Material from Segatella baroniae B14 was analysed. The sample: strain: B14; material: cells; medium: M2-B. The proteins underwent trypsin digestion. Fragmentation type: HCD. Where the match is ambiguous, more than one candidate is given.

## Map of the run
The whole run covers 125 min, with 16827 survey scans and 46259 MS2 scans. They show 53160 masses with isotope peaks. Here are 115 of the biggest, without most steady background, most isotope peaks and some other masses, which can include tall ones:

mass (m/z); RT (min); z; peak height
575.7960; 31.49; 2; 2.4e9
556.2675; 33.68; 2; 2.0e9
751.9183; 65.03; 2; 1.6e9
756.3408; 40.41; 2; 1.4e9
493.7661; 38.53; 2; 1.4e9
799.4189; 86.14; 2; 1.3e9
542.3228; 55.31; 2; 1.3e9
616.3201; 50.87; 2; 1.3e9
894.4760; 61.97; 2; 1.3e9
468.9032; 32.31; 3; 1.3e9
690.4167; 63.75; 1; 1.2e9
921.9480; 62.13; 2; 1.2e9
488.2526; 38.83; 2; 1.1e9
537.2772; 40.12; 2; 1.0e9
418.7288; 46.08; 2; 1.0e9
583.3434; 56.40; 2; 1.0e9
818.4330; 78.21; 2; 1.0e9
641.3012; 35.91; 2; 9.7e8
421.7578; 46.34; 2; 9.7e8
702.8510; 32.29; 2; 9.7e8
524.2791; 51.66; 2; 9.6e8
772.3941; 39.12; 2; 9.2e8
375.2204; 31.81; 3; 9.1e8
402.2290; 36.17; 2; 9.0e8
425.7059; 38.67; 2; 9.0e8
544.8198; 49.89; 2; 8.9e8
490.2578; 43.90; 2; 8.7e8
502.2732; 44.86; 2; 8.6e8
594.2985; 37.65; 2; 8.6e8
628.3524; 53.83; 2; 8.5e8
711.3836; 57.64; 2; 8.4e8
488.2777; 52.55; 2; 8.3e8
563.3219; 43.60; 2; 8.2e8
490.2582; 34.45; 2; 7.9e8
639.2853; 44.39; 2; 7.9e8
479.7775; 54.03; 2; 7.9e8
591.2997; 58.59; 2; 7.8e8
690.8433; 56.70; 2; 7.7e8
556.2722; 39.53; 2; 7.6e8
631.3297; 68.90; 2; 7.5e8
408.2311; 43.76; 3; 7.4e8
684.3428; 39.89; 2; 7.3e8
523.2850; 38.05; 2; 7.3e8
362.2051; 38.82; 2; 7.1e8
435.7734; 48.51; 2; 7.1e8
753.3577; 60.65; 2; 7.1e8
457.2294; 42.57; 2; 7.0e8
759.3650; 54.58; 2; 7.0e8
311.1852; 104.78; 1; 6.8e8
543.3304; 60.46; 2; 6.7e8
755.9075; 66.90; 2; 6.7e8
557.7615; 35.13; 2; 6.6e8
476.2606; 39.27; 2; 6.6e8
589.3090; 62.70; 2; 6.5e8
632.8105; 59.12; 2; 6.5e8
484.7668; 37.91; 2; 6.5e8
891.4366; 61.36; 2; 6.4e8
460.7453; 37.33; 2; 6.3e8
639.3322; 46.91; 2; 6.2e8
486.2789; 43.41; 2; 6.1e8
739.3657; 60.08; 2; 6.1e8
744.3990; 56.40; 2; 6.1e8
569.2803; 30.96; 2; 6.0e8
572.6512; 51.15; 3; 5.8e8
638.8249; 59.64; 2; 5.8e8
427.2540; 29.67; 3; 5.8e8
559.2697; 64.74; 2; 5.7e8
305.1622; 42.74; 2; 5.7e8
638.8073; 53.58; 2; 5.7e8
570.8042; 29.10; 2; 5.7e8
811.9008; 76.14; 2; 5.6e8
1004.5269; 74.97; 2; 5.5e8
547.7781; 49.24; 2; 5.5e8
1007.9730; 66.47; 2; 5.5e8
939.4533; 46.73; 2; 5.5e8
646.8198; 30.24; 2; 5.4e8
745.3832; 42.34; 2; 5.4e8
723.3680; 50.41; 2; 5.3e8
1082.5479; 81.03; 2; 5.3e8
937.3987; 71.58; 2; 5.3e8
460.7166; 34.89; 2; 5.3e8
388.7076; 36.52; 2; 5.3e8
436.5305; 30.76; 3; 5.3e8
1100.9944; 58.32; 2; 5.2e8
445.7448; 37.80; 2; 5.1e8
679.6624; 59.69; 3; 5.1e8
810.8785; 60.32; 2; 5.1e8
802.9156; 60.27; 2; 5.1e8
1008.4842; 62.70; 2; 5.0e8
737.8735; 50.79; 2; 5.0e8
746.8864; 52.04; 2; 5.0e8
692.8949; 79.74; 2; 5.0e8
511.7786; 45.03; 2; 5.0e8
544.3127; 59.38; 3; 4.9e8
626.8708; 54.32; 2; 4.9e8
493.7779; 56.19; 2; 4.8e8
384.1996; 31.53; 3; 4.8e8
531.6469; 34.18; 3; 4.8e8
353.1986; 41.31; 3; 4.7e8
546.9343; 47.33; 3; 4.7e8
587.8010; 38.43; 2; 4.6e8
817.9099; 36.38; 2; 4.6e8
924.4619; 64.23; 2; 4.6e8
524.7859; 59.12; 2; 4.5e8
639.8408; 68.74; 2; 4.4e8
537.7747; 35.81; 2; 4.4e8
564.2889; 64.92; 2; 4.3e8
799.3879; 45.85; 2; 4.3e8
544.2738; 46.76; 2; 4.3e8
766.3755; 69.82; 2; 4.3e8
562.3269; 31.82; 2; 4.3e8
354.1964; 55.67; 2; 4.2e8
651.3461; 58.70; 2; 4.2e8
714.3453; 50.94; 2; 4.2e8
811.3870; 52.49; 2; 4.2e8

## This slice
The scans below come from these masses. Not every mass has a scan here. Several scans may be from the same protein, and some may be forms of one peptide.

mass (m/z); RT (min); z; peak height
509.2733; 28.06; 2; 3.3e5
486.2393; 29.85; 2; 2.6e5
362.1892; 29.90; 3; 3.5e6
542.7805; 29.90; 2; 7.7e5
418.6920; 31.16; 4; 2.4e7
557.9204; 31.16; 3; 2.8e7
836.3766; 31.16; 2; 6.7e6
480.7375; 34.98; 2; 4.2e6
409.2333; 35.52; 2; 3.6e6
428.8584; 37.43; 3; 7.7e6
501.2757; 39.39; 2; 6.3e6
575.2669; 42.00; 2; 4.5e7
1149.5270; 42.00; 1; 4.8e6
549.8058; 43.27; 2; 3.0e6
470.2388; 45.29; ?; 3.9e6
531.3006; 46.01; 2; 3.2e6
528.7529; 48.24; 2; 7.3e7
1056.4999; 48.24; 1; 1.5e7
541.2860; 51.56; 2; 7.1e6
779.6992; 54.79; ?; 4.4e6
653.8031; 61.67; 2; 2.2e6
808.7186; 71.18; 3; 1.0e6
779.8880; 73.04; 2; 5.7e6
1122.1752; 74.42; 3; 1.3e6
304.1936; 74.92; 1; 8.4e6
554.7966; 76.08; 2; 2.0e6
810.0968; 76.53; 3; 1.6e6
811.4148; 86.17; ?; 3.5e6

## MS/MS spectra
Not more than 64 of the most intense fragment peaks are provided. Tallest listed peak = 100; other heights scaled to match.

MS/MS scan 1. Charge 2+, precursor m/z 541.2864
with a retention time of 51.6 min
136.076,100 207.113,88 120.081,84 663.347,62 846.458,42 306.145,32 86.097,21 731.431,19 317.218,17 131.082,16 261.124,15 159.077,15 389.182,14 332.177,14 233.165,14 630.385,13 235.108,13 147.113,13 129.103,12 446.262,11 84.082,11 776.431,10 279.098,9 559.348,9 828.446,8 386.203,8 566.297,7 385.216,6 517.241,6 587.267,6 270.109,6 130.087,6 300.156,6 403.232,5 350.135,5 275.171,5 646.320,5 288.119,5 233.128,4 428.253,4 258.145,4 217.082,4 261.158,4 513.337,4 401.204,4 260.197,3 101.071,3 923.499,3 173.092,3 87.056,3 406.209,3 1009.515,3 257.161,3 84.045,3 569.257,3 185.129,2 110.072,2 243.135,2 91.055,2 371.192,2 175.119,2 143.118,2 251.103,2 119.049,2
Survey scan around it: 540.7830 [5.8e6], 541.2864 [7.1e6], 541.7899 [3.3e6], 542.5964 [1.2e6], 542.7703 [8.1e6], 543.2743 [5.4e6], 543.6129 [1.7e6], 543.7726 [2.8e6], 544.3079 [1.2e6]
Annotated peaks: 84.05 -> Q-NH3 immonium; 84.08 -> K-NH3 immonium; 86.10 -> L/I immonium; 101.07 -> Q immonium; 120.08 -> F immonium; 129.10 -> y1-H2O; 130.09 -> y1-NH3; 131.08 -> a2; 136.08 -> Y immonium; 147.11 -> y1; 159.08 -> b2; 233.13 -> internal PY-CO; 233.17 -> internal FL-CO; 257.16 -> y2-H2O; 258.15 -> y2-NH3; 261.12 -> internal PY; 261.16 -> internal FL; 275.17 -> y2; 306.15 -> b3; 332.18 -> y5 2+; 386.20 -> y3-NH3; 389.18 -> internal PYQ; 403.23 -> y3; 517.24 -> internal PYQQ; 566.30 -> y4; 646.32 -> y5-NH3; 663.35 -> y5; 776.43 -> y6; 923.50 -> y7
Ranked matches:
1. SAFLPYQQK	99%

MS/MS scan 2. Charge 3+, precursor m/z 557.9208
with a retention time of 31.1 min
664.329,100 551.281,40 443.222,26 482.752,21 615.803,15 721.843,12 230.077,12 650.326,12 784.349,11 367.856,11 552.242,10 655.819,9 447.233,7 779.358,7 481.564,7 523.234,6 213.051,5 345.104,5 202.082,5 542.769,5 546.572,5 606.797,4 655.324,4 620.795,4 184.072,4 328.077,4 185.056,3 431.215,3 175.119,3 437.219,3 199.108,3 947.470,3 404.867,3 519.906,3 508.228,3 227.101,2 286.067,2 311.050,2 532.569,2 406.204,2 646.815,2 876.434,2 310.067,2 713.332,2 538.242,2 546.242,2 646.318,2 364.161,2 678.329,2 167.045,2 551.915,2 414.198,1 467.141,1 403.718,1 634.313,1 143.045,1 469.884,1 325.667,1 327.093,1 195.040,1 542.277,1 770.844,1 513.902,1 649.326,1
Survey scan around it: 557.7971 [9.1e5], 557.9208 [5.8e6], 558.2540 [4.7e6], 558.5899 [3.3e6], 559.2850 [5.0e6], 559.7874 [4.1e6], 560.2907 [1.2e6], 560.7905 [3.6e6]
Annotated peaks: 175.12 -> y1; 199.11 -> internal PE-CO; 202.08 -> a2; 213.05 -> b2-NH3; 227.10 -> internal PE; 230.08 -> b2; 325.67 -> y6 2+; 327.09 -> b3-H2O; 328.08 -> b3-NH3; 345.10 -> b3; 364.16 -> internal PEH; 403.72 -> y7 2+; 406.20 -> y4; 443.22 -> y12 3+; 447.23 -> y8 2+; 481.56 -> y13 3+; 482.75 -> y9 2+; 519.91 -> y14 3+; 542.28 -> y10-H2O 2+; 542.77 -> y10-NH3 2+; 551.28 -> y10 2+; 551.92 -> p-H2O 3+; 552.24 -> p-NH3 3+; 606.80 -> y11-H2O 2+; 615.80 -> y11 2+; 650.33 -> y6; 655.32 -> y12-H2O 2+; 655.82 -> y12-NH3 2+; 664.33 -> y12 2+; 678.33 -> internal PEHASR; 713.33 -> y13-NH3 2+; 721.84 -> y13 2+; 770.84 -> y14-NH3 2+; 779.36 -> y14 2+; 876.43 -> y8-NH3; 947.47 -> y9-NH3
Ranked matches:
1. NDDPEHASRPFSGSR	99%

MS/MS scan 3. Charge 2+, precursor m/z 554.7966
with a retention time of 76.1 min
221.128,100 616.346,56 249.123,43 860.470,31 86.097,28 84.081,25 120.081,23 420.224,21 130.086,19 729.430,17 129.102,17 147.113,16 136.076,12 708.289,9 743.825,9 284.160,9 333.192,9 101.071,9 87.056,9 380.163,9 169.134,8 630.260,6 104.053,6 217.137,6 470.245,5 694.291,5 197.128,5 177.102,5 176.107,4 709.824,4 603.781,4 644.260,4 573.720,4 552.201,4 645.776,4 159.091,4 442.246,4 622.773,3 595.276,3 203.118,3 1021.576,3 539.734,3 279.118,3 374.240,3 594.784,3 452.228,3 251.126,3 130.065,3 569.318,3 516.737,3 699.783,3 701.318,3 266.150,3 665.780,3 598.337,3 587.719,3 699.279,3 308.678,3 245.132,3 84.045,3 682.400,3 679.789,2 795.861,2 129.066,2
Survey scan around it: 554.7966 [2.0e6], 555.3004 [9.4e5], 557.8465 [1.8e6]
Annotated peaks: 84.08 -> K-NH3 immonium; 86.10 -> L/I immonium; 104.05 -> M immonium; 120.08 -> F immonium; 129.10 -> y1-H2O; 130.09 -> y1-NH3; 147.11 -> y1; 159.09 -> W immonium; 169.13 -> internal PV-CO; 197.13 -> internal PV; 217.14 -> internal ML-CO; 221.13 -> a2; 245.13 -> internal ML; 249.12 -> b2; 266.15 -> internal PVS-H2O; 279.12 -> internal FM; 284.16 -> internal PVS; 308.68 -> y5 2+; 333.19 -> y2; 380.16 -> b3; 420.22 -> y3; 598.34 -> y5-H2O; 616.35 -> y5; 729.43 -> y6; 860.47 -> y7
Ranked matches:
1. TFMLPVSWK	99%

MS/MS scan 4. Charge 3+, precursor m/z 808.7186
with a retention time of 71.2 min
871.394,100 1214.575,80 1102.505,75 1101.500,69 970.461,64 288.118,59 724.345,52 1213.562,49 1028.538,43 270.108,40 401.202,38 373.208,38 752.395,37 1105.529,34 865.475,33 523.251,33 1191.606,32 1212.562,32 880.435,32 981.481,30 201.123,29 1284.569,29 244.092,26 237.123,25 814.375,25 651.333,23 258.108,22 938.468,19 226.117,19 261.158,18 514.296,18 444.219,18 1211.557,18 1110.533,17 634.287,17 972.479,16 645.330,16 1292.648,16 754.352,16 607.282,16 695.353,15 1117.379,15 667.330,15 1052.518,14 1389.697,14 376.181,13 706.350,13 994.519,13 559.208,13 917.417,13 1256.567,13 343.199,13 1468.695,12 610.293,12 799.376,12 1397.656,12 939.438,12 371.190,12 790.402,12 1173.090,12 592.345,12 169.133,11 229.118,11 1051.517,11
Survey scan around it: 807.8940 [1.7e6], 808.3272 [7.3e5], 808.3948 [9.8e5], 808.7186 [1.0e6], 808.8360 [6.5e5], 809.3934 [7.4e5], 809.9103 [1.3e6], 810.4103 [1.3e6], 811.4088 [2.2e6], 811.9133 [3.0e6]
Annotated peaks: 258.11 -> b3; 343.20 -> a4; 371.19 -> b4; 667.33 -> y6; 724.35 -> y7; 880.44 -> y9; 981.48 -> y10; 1110.53 -> y11; 1284.57 -> y12; 1397.66 -> y13; 1468.70 -> y14
Ranked matches:
1. ADAIVTGGAEAAIC(+71.04)ETGVGGFNAMK	40%

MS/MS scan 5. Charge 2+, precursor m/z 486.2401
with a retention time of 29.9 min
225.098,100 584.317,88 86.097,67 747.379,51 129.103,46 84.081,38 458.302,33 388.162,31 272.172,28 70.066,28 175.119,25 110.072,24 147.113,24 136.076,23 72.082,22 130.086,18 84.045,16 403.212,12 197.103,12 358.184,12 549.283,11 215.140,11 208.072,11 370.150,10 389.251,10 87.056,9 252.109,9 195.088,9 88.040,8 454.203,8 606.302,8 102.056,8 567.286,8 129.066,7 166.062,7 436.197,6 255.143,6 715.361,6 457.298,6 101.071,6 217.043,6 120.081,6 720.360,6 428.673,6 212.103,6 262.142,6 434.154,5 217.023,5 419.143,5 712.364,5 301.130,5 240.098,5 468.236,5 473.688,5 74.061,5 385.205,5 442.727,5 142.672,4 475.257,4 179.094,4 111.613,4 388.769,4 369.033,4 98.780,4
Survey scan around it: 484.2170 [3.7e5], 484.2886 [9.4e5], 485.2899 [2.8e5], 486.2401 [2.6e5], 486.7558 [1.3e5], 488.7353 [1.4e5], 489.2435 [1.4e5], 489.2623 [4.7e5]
Annotated peaks: 70.07 -> P immonium; 74.06 -> T immonium; 87.06 -> N immonium; 110.07 -> H immonium; 136.08 -> Y immonium; 175.12 -> y1; 197.10 -> a2; 212.10 -> internal PN; 225.10 -> b2; 255.14 -> y2-NH3; 272.17 -> y2; 301.13 -> internal HY; 370.15 -> b3-H2O; 388.16 -> b3; 442.73 -> y7 2+; 567.29 -> y5-NH3; 584.32 -> y5; 747.38 -> y6
Ranked matches:
1. SHYPNTPR	99%

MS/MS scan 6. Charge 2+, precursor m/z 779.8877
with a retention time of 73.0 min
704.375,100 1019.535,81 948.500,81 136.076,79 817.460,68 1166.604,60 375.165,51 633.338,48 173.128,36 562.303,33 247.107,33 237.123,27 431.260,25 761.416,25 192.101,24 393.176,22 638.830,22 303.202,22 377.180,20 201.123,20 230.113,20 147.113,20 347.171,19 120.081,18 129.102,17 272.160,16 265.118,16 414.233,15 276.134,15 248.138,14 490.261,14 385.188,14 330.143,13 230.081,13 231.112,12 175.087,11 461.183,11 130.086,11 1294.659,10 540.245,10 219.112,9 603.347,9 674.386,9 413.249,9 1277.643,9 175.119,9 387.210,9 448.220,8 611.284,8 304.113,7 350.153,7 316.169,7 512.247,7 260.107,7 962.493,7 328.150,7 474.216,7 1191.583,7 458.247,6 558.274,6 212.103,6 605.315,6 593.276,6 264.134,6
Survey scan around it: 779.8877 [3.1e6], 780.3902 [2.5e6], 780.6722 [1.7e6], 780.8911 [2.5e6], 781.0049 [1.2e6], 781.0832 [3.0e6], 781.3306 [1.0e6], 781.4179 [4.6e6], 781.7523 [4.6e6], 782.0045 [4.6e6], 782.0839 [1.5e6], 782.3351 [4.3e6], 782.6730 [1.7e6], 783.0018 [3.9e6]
Annotated peaks: 120.08 -> F immonium; 129.10 -> y1-H2O; 130.09 -> y1-NH3; 136.08 -> Y immonium; 147.11 -> y1; 212.10 -> internal TQ-H2O; 219.11 -> internal FA; 230.11 -> internal TQ; 237.12 -> a2; 247.11 -> b2-H2O; 248.14 -> internal QF-CO; 260.11 -> internal MQ; 265.12 -> b2; 276.13 -> internal QF; 303.20 -> y3; 316.17 -> internal AMI; 347.17 -> internal QFA; 350.15 -> internal FAM; 375.17 -> b3-H2O; 377.18 -> internal TQF; 393.18 -> b3; 413.25 -> y4-H2O; 414.23 -> y4-NH3; 431.26 -> y4; 448.22 -> internal TQFA; 512.25 -> a4; 540.25 -> b4; 562.30 -> y5; 593.28 -> b5-H2O; 611.28 -> b5; 633.34 -> y6; 704.38 -> y7; 817.46 -> y8; 948.50 -> y9; 1019.54 -> y10; 1166.60 -> y11; 1277.64 -> y12-NH3; 1294.66 -> y12
Ranked matches:
1. YTQFAMIAAMQGVK	99%

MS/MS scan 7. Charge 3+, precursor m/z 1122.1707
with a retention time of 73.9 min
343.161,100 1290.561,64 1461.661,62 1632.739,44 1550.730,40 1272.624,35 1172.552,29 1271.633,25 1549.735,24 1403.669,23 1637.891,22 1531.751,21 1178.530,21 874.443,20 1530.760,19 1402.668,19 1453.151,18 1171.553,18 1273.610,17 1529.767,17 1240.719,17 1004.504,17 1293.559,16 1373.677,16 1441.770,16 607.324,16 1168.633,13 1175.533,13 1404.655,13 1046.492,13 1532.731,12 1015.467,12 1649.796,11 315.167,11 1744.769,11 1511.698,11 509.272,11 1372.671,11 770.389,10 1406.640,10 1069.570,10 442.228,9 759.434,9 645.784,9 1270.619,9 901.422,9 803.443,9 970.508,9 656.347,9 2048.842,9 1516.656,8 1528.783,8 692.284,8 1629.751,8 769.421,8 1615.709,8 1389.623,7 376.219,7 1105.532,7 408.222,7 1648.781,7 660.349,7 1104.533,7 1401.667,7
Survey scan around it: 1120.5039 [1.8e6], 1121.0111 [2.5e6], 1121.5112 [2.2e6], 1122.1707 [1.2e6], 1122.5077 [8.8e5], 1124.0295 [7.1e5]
Annotated peaks: 315.17 -> a3; 343.16 -> b3; 408.22 -> y3; 442.23 -> b4; 509.27 -> y4; 656.35 -> y5; 660.35 -> internal PPTINH; 770.39 -> y6; 901.42 -> y7; 1015.47 -> y8; 1178.53 -> y9; 1293.56 -> y10; 1372.67 -> b13; 1373.68 -> b13 isotope; 1389.62 -> y11-NH3; 1406.64 -> y11; 1453.15 -> y25-NH3 2+; 1461.66 -> y25 2+; 1615.71 -> y13-NH3; 1632.74 -> y13; 2048.84 -> y17
Ranked matches:
1. NDIVPPTINHVDGDEDPELDYNMNFTFNK picked at isotope +1	80%
2. NDIVPPTIN(+0.98)HVDGDEDPELDYNMNFTFNK	20%
The extra dalton could be deamidation or an isotope peak.

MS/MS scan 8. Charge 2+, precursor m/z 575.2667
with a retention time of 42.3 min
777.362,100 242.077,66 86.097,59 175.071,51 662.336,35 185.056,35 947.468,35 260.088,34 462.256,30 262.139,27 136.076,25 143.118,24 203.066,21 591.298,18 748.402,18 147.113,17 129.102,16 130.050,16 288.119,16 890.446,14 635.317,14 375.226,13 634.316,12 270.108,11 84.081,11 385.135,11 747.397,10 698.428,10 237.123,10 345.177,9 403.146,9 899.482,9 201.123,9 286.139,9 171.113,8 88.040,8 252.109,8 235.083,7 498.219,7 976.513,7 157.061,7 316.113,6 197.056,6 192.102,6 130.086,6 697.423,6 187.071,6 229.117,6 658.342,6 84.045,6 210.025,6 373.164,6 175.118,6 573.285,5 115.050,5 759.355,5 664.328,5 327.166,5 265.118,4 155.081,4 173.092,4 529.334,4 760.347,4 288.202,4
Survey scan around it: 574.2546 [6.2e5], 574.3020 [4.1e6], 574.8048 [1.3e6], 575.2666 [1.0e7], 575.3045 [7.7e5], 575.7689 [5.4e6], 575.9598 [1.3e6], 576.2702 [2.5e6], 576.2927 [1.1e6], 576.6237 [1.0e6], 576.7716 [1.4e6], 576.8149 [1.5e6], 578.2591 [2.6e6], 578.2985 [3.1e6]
Annotated peaks: 84.05 -> E-H2O immonium; 84.08 -> K-NH3 immonium; 86.10 -> L/I immonium; 88.04 -> a1; 129.10 -> y1-H2O; 130.09 -> y1-NH3; 143.12 -> internal GL-CO; 147.11 -> y1; 171.11 -> internal GL; 175.07 -> a2; 185.06 -> b2-H2O; 187.07 -> internal DA; 201.12 -> internal SI; 203.07 -> b2; 229.12 -> internal LD; 242.08 -> b3-H2O; 260.09 -> b3; 262.14 -> y2; 270.11 -> internal AES-H2O; 286.14 -> internal GLD; 288.12 -> internal AES; 316.11 -> internal DAE; 375.23 -> y3; 403.15 -> internal DAES; 462.26 -> y4; 573.29 -> y5-H2O; 591.30 -> y5; 662.34 -> y6; 759.36 -> y7-H2O; 777.36 -> y7; 890.45 -> y8; 947.47 -> y9
Ranked matches:
1. DSGLDAESIDK	99%

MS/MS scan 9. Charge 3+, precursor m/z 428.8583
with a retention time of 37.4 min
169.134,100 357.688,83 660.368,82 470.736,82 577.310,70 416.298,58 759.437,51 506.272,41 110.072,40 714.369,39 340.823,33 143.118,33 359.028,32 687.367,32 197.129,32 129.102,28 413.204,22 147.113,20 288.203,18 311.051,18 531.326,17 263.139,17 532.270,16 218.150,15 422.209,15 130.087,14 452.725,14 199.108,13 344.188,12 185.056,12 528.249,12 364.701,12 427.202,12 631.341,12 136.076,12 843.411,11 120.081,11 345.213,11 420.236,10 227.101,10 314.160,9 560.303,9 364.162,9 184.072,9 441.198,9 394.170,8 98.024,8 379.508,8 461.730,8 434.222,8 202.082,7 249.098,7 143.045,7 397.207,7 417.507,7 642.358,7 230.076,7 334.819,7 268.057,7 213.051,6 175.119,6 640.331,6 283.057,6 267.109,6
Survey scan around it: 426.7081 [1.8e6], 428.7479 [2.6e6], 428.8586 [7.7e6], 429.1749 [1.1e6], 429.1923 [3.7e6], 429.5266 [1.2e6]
Relative to scan 2, the neutral mass is about 387.19 Da lighter. Shared peaks include scan 2's b2. Shifted by that mass, divided by the ion's charge: scan 2's y6 to 263.14 (y2 here), y10 2+ to 357.69 (y6 2+ here), y11 2+ to 422.21 (y7 2+ here), y12 2+ to 470.74 (y8 2+ here), y12 3+ to 314.16 (y8 3+ here).
Annotated peaks: 110.07 -> H immonium; 120.08 -> F immonium; 202.08 -> a2; 213.05 -> b2-NH3; 230.08 -> b2; 263.14 -> y2; 314.16 -> y8 3+; 357.69 -> y6 2+; 364.16 -> internal PEH; 413.20 -> y7-H2O 2+; 422.21 -> y7 2+; 461.73 -> y8-H2O 2+; 470.74 -> y8 2+; 506.27 -> y4; 528.25 -> y9 2+; 577.31 -> y5; 714.37 -> y6; 843.41 -> y7
Ranked matches:
1. NDDPEHASRPF	99%

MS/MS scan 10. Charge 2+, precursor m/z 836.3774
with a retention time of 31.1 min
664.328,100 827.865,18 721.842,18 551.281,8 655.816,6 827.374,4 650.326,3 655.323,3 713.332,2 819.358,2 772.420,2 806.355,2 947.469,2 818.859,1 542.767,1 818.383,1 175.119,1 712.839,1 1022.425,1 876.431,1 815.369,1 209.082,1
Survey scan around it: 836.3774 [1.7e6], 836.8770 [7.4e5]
Same neutral mass as scan 2, in a different charge state and at about the same time. Recurring here: that scan's y1, y6, y10 2+, y12 2+ and y13 2+.
Annotated peaks: 175.12 -> y1; 542.77 -> y10-NH3 2+; 551.28 -> y10 2+; 650.33 -> y6; 655.32 -> y12-H2O 2+; 655.82 -> y12-NH3 2+; 664.33 -> y12 2+; 712.84 -> y13-H2O 2+; 713.33 -> y13-NH3 2+; 721.84 -> y13 2+; 827.37 -> p-H2O 2+; 827.87 -> p-NH3 2+; 876.43 -> y8-NH3; 947.47 -> y9-NH3; 1022.43 -> b9
Ranked matches:
1. NDDPEHASRPFSGSR	90%

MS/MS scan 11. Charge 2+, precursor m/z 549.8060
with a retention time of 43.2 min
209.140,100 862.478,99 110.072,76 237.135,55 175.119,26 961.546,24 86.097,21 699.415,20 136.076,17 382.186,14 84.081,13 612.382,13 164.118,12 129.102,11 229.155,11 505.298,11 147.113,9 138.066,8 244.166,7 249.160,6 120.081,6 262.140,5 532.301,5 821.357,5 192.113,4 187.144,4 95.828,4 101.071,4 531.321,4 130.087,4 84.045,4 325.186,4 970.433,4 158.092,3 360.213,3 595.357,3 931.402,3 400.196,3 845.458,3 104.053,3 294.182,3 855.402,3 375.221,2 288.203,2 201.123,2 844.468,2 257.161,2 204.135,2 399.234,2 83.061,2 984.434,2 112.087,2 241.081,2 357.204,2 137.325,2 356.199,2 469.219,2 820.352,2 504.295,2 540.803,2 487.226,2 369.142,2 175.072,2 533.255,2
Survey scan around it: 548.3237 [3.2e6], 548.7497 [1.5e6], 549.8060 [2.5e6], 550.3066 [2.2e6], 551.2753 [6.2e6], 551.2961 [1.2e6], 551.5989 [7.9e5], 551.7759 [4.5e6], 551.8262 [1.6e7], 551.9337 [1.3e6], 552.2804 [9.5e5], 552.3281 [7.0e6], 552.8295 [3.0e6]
Annotated peaks: 84.05 -> Q-NH3 immonium; 86.10 -> L/I immonium; 101.07 -> Q immonium; 110.07 -> H immonium; 112.09 -> R-NH3 immonium; 136.08 -> Y immonium; 158.09 -> y1-NH3; 175.12 -> y1; 209.14 -> a2; 237.14 -> b2; 288.20 -> y2; 325.19 -> internal PVQ; 382.19 -> b3-H2O; 399.23 -> y3-NH3; 400.20 -> b3; 469.22 -> b4-H2O; 487.23 -> b4; 540.80 -> p-H2O 2+; 595.36 -> y5-NH3; 612.38 -> y5; 699.42 -> y6; 844.47 -> y7-H2O; 845.46 -> y7-NH3; 862.48 -> y7; 961.55 -> y8
Ranked matches:
1. HVYSPVQIR	99%

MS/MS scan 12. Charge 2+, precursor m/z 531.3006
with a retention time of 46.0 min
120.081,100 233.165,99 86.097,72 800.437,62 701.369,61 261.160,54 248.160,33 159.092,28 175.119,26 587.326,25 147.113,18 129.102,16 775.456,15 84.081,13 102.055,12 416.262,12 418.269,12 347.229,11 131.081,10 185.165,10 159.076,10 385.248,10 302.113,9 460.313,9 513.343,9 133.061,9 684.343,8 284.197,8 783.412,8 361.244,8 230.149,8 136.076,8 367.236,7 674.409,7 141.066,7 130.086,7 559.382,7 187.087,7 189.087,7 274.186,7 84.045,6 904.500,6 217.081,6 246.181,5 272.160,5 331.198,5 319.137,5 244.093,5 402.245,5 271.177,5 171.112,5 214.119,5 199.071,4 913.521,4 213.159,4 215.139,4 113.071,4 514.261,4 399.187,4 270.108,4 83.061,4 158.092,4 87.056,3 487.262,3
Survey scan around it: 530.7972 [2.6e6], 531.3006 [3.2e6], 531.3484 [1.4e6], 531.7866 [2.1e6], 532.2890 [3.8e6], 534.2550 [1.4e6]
Annotated peaks: 84.05 -> Q-NH3 immonium; 86.10 -> L/I immonium; 87.06 -> N immonium; 120.08 -> F immonium; 158.09 -> y1-NH3; 175.12 -> y1; 185.17 -> internal LV-CO; 213.16 -> internal LV; 214.12 -> internal VN; 233.17 -> a2; 261.16 -> b2; 274.19 -> y2; 402.25 -> y3; 514.26 -> b5-NH3; 587.33 -> y5; 684.34 -> y6-NH3; 701.37 -> y6; 783.41 -> y7-NH3; 800.44 -> y7; 913.52 -> y8
Ranked matches:
1. FLVNGQQVR picked at isotope +1	99%

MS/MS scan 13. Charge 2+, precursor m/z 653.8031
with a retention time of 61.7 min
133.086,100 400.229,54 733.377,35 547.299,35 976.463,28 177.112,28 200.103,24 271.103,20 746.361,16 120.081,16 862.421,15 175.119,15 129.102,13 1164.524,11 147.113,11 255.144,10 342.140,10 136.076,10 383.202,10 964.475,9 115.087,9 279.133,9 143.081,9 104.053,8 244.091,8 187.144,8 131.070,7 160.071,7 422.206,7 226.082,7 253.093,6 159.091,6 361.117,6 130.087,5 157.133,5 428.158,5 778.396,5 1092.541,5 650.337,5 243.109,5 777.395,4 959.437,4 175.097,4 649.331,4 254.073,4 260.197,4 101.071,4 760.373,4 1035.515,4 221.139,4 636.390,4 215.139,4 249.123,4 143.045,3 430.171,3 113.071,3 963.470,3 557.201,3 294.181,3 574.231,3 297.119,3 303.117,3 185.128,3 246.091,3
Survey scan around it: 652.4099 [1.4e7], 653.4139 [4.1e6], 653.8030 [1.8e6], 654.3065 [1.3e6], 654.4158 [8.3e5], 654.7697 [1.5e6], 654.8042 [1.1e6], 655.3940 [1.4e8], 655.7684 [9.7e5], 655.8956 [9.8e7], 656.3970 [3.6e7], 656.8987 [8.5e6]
Annotated peaks: 101.07 -> Q immonium; 104.05 -> M immonium; 115.09 -> a2; 120.08 -> F immonium; 143.08 -> b2; 159.09 -> W immonium; 175.12 -> y1; 200.10 -> b3; 226.08 -> internal NE-H2O; 244.09 -> internal NE; 246.09 -> internal MN; 383.20 -> y3-NH3; 400.23 -> y3; 428.16 -> b5-NH3; 430.17 -> internal NEW; 547.30 -> y4; 557.20 -> b6-NH3; 574.23 -> b6; 733.38 -> y5; 862.42 -> y6; 959.44 -> y7-NH3; 976.46 -> y7; 1164.52 -> y9
Ranked matches:
1. AAGMNEWFPQR	99%

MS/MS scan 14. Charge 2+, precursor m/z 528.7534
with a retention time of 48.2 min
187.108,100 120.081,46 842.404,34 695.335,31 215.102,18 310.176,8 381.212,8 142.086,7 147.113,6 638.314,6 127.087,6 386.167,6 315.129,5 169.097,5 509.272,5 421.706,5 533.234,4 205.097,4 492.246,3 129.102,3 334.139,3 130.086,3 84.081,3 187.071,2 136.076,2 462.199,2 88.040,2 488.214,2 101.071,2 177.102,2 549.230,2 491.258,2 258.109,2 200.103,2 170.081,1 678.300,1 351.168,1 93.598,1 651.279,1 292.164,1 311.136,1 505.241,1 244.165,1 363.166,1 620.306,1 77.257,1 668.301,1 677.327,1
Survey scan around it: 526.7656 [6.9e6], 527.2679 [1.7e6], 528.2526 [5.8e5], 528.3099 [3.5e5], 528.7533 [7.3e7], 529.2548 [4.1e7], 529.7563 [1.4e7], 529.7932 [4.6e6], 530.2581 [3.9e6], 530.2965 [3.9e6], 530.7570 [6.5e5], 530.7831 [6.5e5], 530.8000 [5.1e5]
Annotated peaks: 84.08 -> K-NH3 immonium; 88.04 -> a1; 101.07 -> Q immonium; 120.08 -> F immonium; 129.10 -> y1-H2O; 130.09 -> y1-NH3; 136.08 -> Y immonium; 147.11 -> y1; 177.10 -> internal FG-CO; 187.07 -> internal GE; 187.11 -> a2; 200.10 -> internal QA; 205.10 -> internal FG; 215.10 -> b2; 258.11 -> internal EQ; 292.16 -> y2-H2O; 310.18 -> y2; 315.13 -> internal GEQ; 334.14 -> internal FGE; 363.17 -> internal QAY; 381.21 -> y3; 386.17 -> internal GEQA; 421.71 -> y7 2+; 462.20 -> internal FGEQ; 491.26 -> y4-H2O; 492.25 -> y4-NH3; 509.27 -> y4; 620.31 -> y5-H2O; 638.31 -> y5; 677.33 -> y6-H2O; 695.34 -> y6; 842.40 -> y7
Ranked matches:
1. DVFGEQAYK	99%

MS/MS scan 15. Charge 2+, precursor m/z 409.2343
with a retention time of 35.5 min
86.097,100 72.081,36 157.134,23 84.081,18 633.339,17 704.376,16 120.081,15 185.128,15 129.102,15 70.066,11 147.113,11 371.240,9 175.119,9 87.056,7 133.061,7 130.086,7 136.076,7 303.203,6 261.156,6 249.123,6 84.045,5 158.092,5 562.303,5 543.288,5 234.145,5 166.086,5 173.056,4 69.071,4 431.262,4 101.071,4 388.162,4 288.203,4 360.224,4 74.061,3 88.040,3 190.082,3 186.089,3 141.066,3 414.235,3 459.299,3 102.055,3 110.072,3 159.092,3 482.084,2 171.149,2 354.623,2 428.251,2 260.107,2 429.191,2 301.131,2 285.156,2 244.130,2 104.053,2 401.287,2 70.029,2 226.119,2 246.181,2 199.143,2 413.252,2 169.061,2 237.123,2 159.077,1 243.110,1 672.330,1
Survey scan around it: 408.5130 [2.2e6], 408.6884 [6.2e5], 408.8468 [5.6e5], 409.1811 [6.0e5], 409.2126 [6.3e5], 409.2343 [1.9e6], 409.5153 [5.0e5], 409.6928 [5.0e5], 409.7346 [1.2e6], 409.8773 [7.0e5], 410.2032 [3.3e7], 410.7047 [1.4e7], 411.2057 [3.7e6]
Compared with scan 6, the neutral mass is about 741.31 Da lighter. The peaks in common include scan 6's y1, y3, y4, y5, y6 and y7.
Annotated peaks: 72.08 -> V immonium; 84.05 -> Q-NH3 immonium; 84.08 -> K-NH3 immonium; 86.10 -> L/I immonium; 101.07 -> Q immonium; 104.05 -> M immonium; 129.10 -> y1-H2O; 130.09 -> y1-NH3; 147.11 -> y1; 157.13 -> a2; 158.09 -> internal QG-CO; 185.13 -> b2; 186.09 -> internal QG; 246.18 -> y2; 260.11 -> internal MQ; 285.16 -> internal QGV; 303.20 -> y3; 413.25 -> y4-H2O; 414.24 -> y4-NH3; 431.26 -> y4; 562.30 -> y5; 633.34 -> y6; 704.38 -> y7
Ranked matches:
1. IAAMQGVK	99%

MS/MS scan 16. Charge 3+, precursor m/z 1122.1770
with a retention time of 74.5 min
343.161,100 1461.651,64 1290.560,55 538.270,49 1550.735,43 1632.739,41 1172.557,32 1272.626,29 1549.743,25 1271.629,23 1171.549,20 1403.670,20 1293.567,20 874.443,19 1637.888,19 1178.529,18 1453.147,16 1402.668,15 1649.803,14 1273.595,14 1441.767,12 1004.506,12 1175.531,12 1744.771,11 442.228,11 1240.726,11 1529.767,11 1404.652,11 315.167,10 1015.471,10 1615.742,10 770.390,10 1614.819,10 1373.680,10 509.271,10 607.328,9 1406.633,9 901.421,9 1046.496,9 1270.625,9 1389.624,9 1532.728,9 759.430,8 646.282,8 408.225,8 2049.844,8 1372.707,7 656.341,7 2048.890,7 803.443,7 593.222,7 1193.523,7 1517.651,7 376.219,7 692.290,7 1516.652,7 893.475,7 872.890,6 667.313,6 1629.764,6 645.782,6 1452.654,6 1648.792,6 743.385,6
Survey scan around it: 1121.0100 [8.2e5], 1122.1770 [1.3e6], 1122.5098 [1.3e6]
Annotated peaks: 315.17 -> a3; 343.16 -> b3; 408.23 -> y3; 442.23 -> b4; 509.27 -> y4; 656.34 -> y5; 770.39 -> y6; 901.42 -> y7; 1015.47 -> y8; 1178.53 -> y9; 1293.57 -> y10; 1372.71 -> b13; 1389.62 -> y11-NH3; 1406.63 -> y11; 1452.65 -> y25-H2O 2+; 1453.15 -> y25-NH3 2+; 1461.65 -> y25 2+; 1517.65 -> y12-H2O; 1615.74 -> y13-NH3; 1632.74 -> y13; 2048.89 -> y17
Ranked matches:
1. NDIVPPTINHVDGDEDPELDYNMNFTFNK picked at isotope +1	99%

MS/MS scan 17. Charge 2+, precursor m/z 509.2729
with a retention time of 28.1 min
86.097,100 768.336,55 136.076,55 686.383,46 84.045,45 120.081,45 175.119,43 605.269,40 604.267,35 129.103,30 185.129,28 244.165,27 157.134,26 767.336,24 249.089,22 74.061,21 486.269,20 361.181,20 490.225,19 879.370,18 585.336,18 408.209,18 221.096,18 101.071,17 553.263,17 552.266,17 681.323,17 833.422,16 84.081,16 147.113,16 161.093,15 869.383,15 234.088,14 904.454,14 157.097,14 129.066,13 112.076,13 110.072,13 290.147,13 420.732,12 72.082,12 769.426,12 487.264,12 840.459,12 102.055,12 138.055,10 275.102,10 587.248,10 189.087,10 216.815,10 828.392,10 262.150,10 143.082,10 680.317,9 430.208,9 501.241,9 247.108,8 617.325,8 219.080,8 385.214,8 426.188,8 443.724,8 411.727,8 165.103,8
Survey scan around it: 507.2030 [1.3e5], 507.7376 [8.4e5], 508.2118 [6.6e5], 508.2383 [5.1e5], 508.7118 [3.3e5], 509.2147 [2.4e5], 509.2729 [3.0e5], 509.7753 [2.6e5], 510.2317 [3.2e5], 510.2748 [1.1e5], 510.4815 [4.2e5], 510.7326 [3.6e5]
Annotated peaks: 72.08 -> V immonium; 74.06 -> T immonium; 84.05 -> Q-NH3 immonium; 84.08 -> K-NH3 immonium; 86.10 -> L/I immonium; 101.07 -> Q immonium; 129.10 -> y1-H2O; 147.11 -> y1; 157.13 -> a2; 185.13 -> b2; 244.17 -> y2; 408.21 -> y7-H2O 2+; 443.72 -> y8-H2O 2+; 486.27 -> y4; 585.34 -> y5; 686.38 -> y6; 769.43 -> y7-CH4SO; 833.42 -> y7; 840.46 -> y8-CH4SO; 904.45 -> y8
Ranked matches:
1. IAM(+15.99)TVNQPK	99%
Another precursor seems to contribute: M(+15.99)TYNEADR (2+, m/z 508.21): 175.12 -> y1; 249.09 -> b2; 290.15 -> y2; 361.18 -> y3; 490.23 -> y4; 604.27 -> y5; 767.34 -> y6

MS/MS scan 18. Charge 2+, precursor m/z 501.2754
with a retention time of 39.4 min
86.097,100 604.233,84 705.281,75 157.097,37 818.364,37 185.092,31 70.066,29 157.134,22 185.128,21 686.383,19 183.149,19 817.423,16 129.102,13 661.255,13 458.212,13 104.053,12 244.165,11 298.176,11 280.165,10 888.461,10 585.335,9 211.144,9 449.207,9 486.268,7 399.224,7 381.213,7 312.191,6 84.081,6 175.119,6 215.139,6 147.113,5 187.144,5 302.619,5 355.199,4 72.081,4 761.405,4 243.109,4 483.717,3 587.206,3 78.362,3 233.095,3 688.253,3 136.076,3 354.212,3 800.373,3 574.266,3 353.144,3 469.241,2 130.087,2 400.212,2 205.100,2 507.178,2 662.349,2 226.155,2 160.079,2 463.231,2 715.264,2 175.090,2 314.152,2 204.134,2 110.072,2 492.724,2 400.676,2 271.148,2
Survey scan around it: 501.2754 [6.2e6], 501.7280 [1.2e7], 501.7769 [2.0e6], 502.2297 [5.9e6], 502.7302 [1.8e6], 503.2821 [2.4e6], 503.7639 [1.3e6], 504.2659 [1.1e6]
Relative to scan 17, the neutral mass is about 16.00 Da lighter. The peaks in common include scan 17's b2, y1, y2, y4, y5 and y6. Moved by the same mass: scan 17's y7 to 817.42, y8 to 888.46.
Annotated peaks: 70.07 -> P immonium; 72.08 -> V immonium; 84.08 -> K-NH3 immonium; 86.10 -> L/I immonium; 104.05 -> M immonium; 129.10 -> y1-H2O; 130.09 -> y1-NH3; 147.11 -> y1; 157.13 -> a2; 185.13 -> b2; 226.16 -> y2-H2O; 244.17 -> y2; 354.21 -> y3-H2O; 355.20 -> y3-NH3; 400.21 -> y7-H2O 2+; 469.24 -> y4-NH3; 486.27 -> y4; 585.34 -> y5; 686.38 -> y6; 817.42 -> y7; 888.46 -> y8
Ranked matches:
1. IAMTVNQPK	99%

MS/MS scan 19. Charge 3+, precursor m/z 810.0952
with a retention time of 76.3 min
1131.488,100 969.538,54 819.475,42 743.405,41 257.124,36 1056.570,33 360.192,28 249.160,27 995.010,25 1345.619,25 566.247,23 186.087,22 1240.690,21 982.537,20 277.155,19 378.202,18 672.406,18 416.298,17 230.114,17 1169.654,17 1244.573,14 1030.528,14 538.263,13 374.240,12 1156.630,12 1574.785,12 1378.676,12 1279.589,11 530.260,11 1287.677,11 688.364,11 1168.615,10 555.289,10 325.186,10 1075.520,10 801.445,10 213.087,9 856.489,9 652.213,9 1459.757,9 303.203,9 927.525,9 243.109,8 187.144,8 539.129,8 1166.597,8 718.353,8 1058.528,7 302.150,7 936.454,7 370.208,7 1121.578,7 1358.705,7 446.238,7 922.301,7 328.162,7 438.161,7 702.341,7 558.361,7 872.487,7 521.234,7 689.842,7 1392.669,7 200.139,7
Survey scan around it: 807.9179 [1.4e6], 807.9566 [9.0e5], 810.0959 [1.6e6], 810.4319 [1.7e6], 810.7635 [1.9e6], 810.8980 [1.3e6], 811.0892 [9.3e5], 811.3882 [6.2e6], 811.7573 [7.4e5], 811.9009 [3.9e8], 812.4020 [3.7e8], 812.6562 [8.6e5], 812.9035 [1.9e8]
Annotated peaks: 186.09 -> b2; 360.19 -> internal IYT-H2O; 378.20 -> internal IYT; 446.24 -> y4; 521.23 -> internal YTQQ; 538.26 -> b5-NH3; 555.29 -> b5; 688.36 -> y6; 718.35 -> b6; 801.45 -> y7; 872.49 -> y8; 969.54 -> y9; 1056.57 -> y10; 1075.52 -> b9; 1169.65 -> y11; 1240.69 -> y12; 1459.76 -> b13
Ranked matches:
1. QGQQIYTQQIALSPALLEAAER	98%
Another precursor seems to contribute: ANAIAPGFIDTAMTQALPDDIRK (3+, m/z 810.42): 257.12 -> b3; 370.21 -> b4; 416.30 -> y3; 743.41 -> y6; 856.49 -> y7; 927.53 -> y8; 1156.63 -> y10; 1287.68 -> y11; 1358.71 -> y12; 1574.79 -> y14

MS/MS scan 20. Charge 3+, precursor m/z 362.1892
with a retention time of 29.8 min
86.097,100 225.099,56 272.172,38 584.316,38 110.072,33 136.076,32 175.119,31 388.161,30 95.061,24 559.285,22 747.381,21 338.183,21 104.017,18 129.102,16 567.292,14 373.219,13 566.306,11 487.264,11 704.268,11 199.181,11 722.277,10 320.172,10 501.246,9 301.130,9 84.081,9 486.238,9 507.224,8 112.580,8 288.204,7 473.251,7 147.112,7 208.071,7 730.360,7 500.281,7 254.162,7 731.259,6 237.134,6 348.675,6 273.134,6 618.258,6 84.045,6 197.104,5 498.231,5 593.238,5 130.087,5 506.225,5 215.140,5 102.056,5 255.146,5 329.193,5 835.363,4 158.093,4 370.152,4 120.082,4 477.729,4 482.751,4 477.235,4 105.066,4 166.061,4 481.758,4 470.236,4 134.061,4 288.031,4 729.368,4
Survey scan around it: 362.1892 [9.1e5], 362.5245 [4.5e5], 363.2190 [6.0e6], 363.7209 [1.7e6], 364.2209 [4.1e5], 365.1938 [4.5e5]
Against scan 5, the neutral mass is about 113.08 Da heavier. Shared peaks include that scan's y1, y2, y5 and y6. Shifted by that mass: scan 5's b2 to 338.18 (b3 here), b3 to 501.25 (b4 here).
Annotated peaks: 86.10 -> L/I immonium; 110.07 -> H immonium; 136.08 -> Y immonium; 158.09 -> y1-NH3; 175.12 -> y1; 197.10 -> internal SH-CO; 225.10 -> internal SH; 254.16 -> y2-H2O; 255.15 -> y2-NH3; 272.17 -> y2; 273.13 -> internal HY-CO; 301.13 -> internal HY; 320.17 -> b3-H2O; 338.18 -> b3; 370.15 -> internal SHY-H2O; 373.22 -> y3; 388.16 -> internal SHY; 470.24 -> y4-NH3; 473.25 -> a4; 477.24 -> y8-H2O 2+; 477.73 -> y8-NH3 2+; 486.24 -> y8 2+; 487.26 -> y4; 501.25 -> b4; 566.31 -> y5-H2O; 567.29 -> y5-NH3; 584.32 -> y5; 729.37 -> y6-H2O; 730.36 -> y6-NH3; 747.38 -> y6
Ranked matches:
1. LSHYPNTPR	99%

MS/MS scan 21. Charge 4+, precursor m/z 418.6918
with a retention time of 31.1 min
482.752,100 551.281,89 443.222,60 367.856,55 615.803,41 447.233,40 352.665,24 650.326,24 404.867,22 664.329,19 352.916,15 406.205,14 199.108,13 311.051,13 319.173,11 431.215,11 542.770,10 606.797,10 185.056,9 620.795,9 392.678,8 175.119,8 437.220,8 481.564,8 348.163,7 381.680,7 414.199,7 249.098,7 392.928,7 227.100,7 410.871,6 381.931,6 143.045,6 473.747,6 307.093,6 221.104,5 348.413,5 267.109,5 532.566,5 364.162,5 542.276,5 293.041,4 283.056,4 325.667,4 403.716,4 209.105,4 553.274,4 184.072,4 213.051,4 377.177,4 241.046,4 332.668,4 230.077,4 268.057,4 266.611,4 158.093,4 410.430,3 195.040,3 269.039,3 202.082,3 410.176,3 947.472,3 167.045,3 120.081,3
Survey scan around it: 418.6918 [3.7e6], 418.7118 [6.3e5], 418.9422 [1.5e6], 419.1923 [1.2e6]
The same neutral mass as scan 10, in a different charge state and at about the same time. Recurring here: scan 10's y1, y6, y10 2+ and y12 2+.
Annotated peaks: 120.08 -> F immonium; 158.09 -> y1-NH3; 175.12 -> y1; 202.08 -> a2; 209.11 -> internal HA; 213.05 -> b2-NH3; 230.08 -> b2; 249.10 -> internal EH-H2O; 267.11 -> internal EH; 319.17 -> y3; 325.67 -> y6 2+; 332.67 -> y12 4+; 364.16 -> internal PEH; 367.86 -> y10 3+; 403.72 -> y7 2+; 406.21 -> y4; 410.87 -> y11 3+; 443.22 -> y12 3+; 447.23 -> y8 2+; 473.75 -> y9-H2O 2+; 481.56 -> y13 3+; 482.75 -> y9 2+; 542.28 -> y10-H2O 2+; 542.77 -> y10-NH3 2+; 551.28 -> y10 2+; 553.27 -> y5; 606.80 -> y11-H2O 2+; 615.80 -> y11 2+; 650.33 -> y6; 664.33 -> y12 2+; 947.47 -> y9-NH3
Ranked matches:
1. NDDPEHASRPFSGSR	99%

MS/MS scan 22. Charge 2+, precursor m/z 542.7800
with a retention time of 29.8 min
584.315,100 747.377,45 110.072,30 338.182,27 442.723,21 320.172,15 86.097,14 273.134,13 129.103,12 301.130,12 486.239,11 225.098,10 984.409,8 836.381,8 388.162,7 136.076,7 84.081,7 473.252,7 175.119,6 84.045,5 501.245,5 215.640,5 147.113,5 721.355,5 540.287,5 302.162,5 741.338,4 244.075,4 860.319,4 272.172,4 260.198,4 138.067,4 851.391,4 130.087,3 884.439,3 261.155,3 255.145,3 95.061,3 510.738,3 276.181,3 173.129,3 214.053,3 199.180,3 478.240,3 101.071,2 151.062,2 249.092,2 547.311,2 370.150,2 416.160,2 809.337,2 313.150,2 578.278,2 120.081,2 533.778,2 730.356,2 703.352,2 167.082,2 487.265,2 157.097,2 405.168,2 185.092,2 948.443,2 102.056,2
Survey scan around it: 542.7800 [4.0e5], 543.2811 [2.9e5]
The same neutral mass as scan 20, in a different charge state and at about the same time. Shared peaks include that scan's b3, b4, y1, y2, y4, y5, y6 and y8 2+.
Annotated peaks: 86.10 -> L/I immonium; 110.07 -> H immonium; 136.08 -> Y immonium; 173.13 -> a2; 175.12 -> y1; 225.10 -> internal SH; 255.15 -> y2-NH3; 272.17 -> y2; 273.13 -> internal HY-CO; 301.13 -> internal HY; 313.15 -> internal PNT; 320.17 -> b3-H2O; 338.18 -> b3; 370.15 -> internal SHY-H2O; 388.16 -> internal SHY; 442.72 -> y7 2+; 473.25 -> a4; 486.24 -> y8 2+; 487.27 -> y4; 501.25 -> b4; 533.78 -> p-H2O 2+; 584.32 -> y5; 730.36 -> y6-NH3; 747.38 -> y6; 884.44 -> y7
Ranked matches:
1. LSHYPNTPR	99%

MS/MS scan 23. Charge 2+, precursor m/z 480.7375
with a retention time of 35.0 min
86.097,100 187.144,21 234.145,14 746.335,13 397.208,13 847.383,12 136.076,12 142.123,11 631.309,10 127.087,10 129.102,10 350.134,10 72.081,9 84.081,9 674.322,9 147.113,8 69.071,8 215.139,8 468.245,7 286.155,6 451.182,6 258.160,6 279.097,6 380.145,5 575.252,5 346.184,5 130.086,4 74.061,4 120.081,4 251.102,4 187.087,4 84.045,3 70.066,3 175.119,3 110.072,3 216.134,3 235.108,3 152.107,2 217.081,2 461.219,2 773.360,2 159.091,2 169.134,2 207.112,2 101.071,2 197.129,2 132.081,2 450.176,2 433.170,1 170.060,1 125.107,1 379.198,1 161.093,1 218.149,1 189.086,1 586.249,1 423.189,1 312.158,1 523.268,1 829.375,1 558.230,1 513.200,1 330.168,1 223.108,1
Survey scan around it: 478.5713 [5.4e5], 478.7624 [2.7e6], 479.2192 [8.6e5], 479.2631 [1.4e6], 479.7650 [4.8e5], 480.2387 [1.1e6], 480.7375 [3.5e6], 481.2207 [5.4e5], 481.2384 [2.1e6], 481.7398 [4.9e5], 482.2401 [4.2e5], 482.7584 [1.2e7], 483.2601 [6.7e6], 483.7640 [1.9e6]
Annotated peaks: 74.06 -> T immonium; 84.08 -> K-NH3 immonium; 86.10 -> L/I immonium; 129.10 -> y1-H2O; 130.09 -> y1-NH3; 136.08 -> Y immonium; 147.11 -> y1; 187.14 -> a2; 189.09 -> internal TD-CO; 197.13 -> b2-H2O; 207.11 -> internal YA-CO; 215.14 -> b2; 216.13 -> y2-H2O; 217.08 -> internal TD; 223.11 -> internal YS-CO; 234.15 -> y2; 235.11 -> internal YA; 251.10 -> internal YS; 279.10 -> internal DY; 312.16 -> b3-H2O; 330.17 -> b3; 350.13 -> internal DYA; 379.20 -> y3-H2O; 380.15 -> internal TDY; 397.21 -> y3; 451.18 -> internal TDYA; 468.25 -> y4; 513.20 -> internal DYAY; 631.31 -> y5; 746.34 -> y6; 829.38 -> y7-H2O; 847.38 -> y7
Ranked matches:
1. ITDYAYSK	99%

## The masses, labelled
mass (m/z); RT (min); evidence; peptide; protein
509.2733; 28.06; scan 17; IAM(+15.99)TVNQPK; beta-galactosidase (D8DV22)
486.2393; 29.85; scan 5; SHYPNTPR; beta-galactosidase (D8DV22)
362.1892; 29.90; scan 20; LSHYPNTPR; beta-galactosidase (D8DV22)
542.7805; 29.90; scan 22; LSHYPNTPR; beta-galactosidase (D8DV22)
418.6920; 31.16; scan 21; NDDPEHASRPFSGSR; fabF
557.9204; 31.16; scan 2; NDDPEHASRPFSGSR; fabF
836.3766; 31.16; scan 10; NDDPEHASRPFSGSR; fabF
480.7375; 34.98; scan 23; ITDYAYSK; beta-galactosidase (D8DV22)
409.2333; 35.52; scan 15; IAAMQGVK; fabF
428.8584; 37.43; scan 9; NDDPEHASRPF; fabF
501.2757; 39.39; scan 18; IAMTVNQPK; beta-galactosidase (D8DV22)
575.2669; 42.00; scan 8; DSGLDAESIDK; fabF
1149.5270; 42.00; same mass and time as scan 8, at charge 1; DSGLDAESIDK; fabF
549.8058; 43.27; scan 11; HVYSPVQIR; beta-galactosidase (D8DV22)
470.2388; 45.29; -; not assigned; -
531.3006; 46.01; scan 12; FLVNGQQVR picked at isotope +1; beta-galactosidase (D8DV22)
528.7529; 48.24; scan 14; DVFGEQAYK; fabF
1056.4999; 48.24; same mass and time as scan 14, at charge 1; DVFGEQAYK; fabF
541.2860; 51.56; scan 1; SAFLPYQQK; beta-galactosidase (D8DV22)
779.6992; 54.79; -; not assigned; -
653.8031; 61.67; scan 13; AAGMNEWFPQR; beta-galactosidase (D8DV22)
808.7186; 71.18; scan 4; ADAIVTGGAEAAIC(+71.04)ETGVGGFNAMK (only a guess); fabF, if the peptide is right
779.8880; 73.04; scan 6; YTQFAMIAAMQGVK; fabF
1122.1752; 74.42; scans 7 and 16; NDIVPPTINHVDGDEDPELDYNMNFTFNK picked at isotope +1; fabF
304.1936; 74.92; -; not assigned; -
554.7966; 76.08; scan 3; TFMLPVSWK; beta-galactosidase (D8DV22)
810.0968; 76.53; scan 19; QGQQIYTQQIALSPALLEAAER; beta-galactosidase (D8DV22)
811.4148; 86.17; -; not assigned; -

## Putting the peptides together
- Scans 1, 3, 5, 11, 12, 13, 17, 18, 19, 20, 22 and 23: 10 peptides of beta-galactosidase (PBR_1222, D8DV22, Segatella baroniae). These scans cover residues 24-32, 125-133, 302-312, 320-328, 371-379, 418-426, 682-690, 744-751 and 764-785 of its 1046 residues.
- Scans 2, 6, 7, 8, 9, 10, 14, 15, 16 and 21: 7 peptides of 3-oxoacyl-[acyl-carrier-protein] synthase 2 (fabF, D8DXQ1, Segatella baroniae). These scans cover residues 74-98, 215-229, 323-331 and 362-390 of its 420 residues. Scan 4 may belong here too.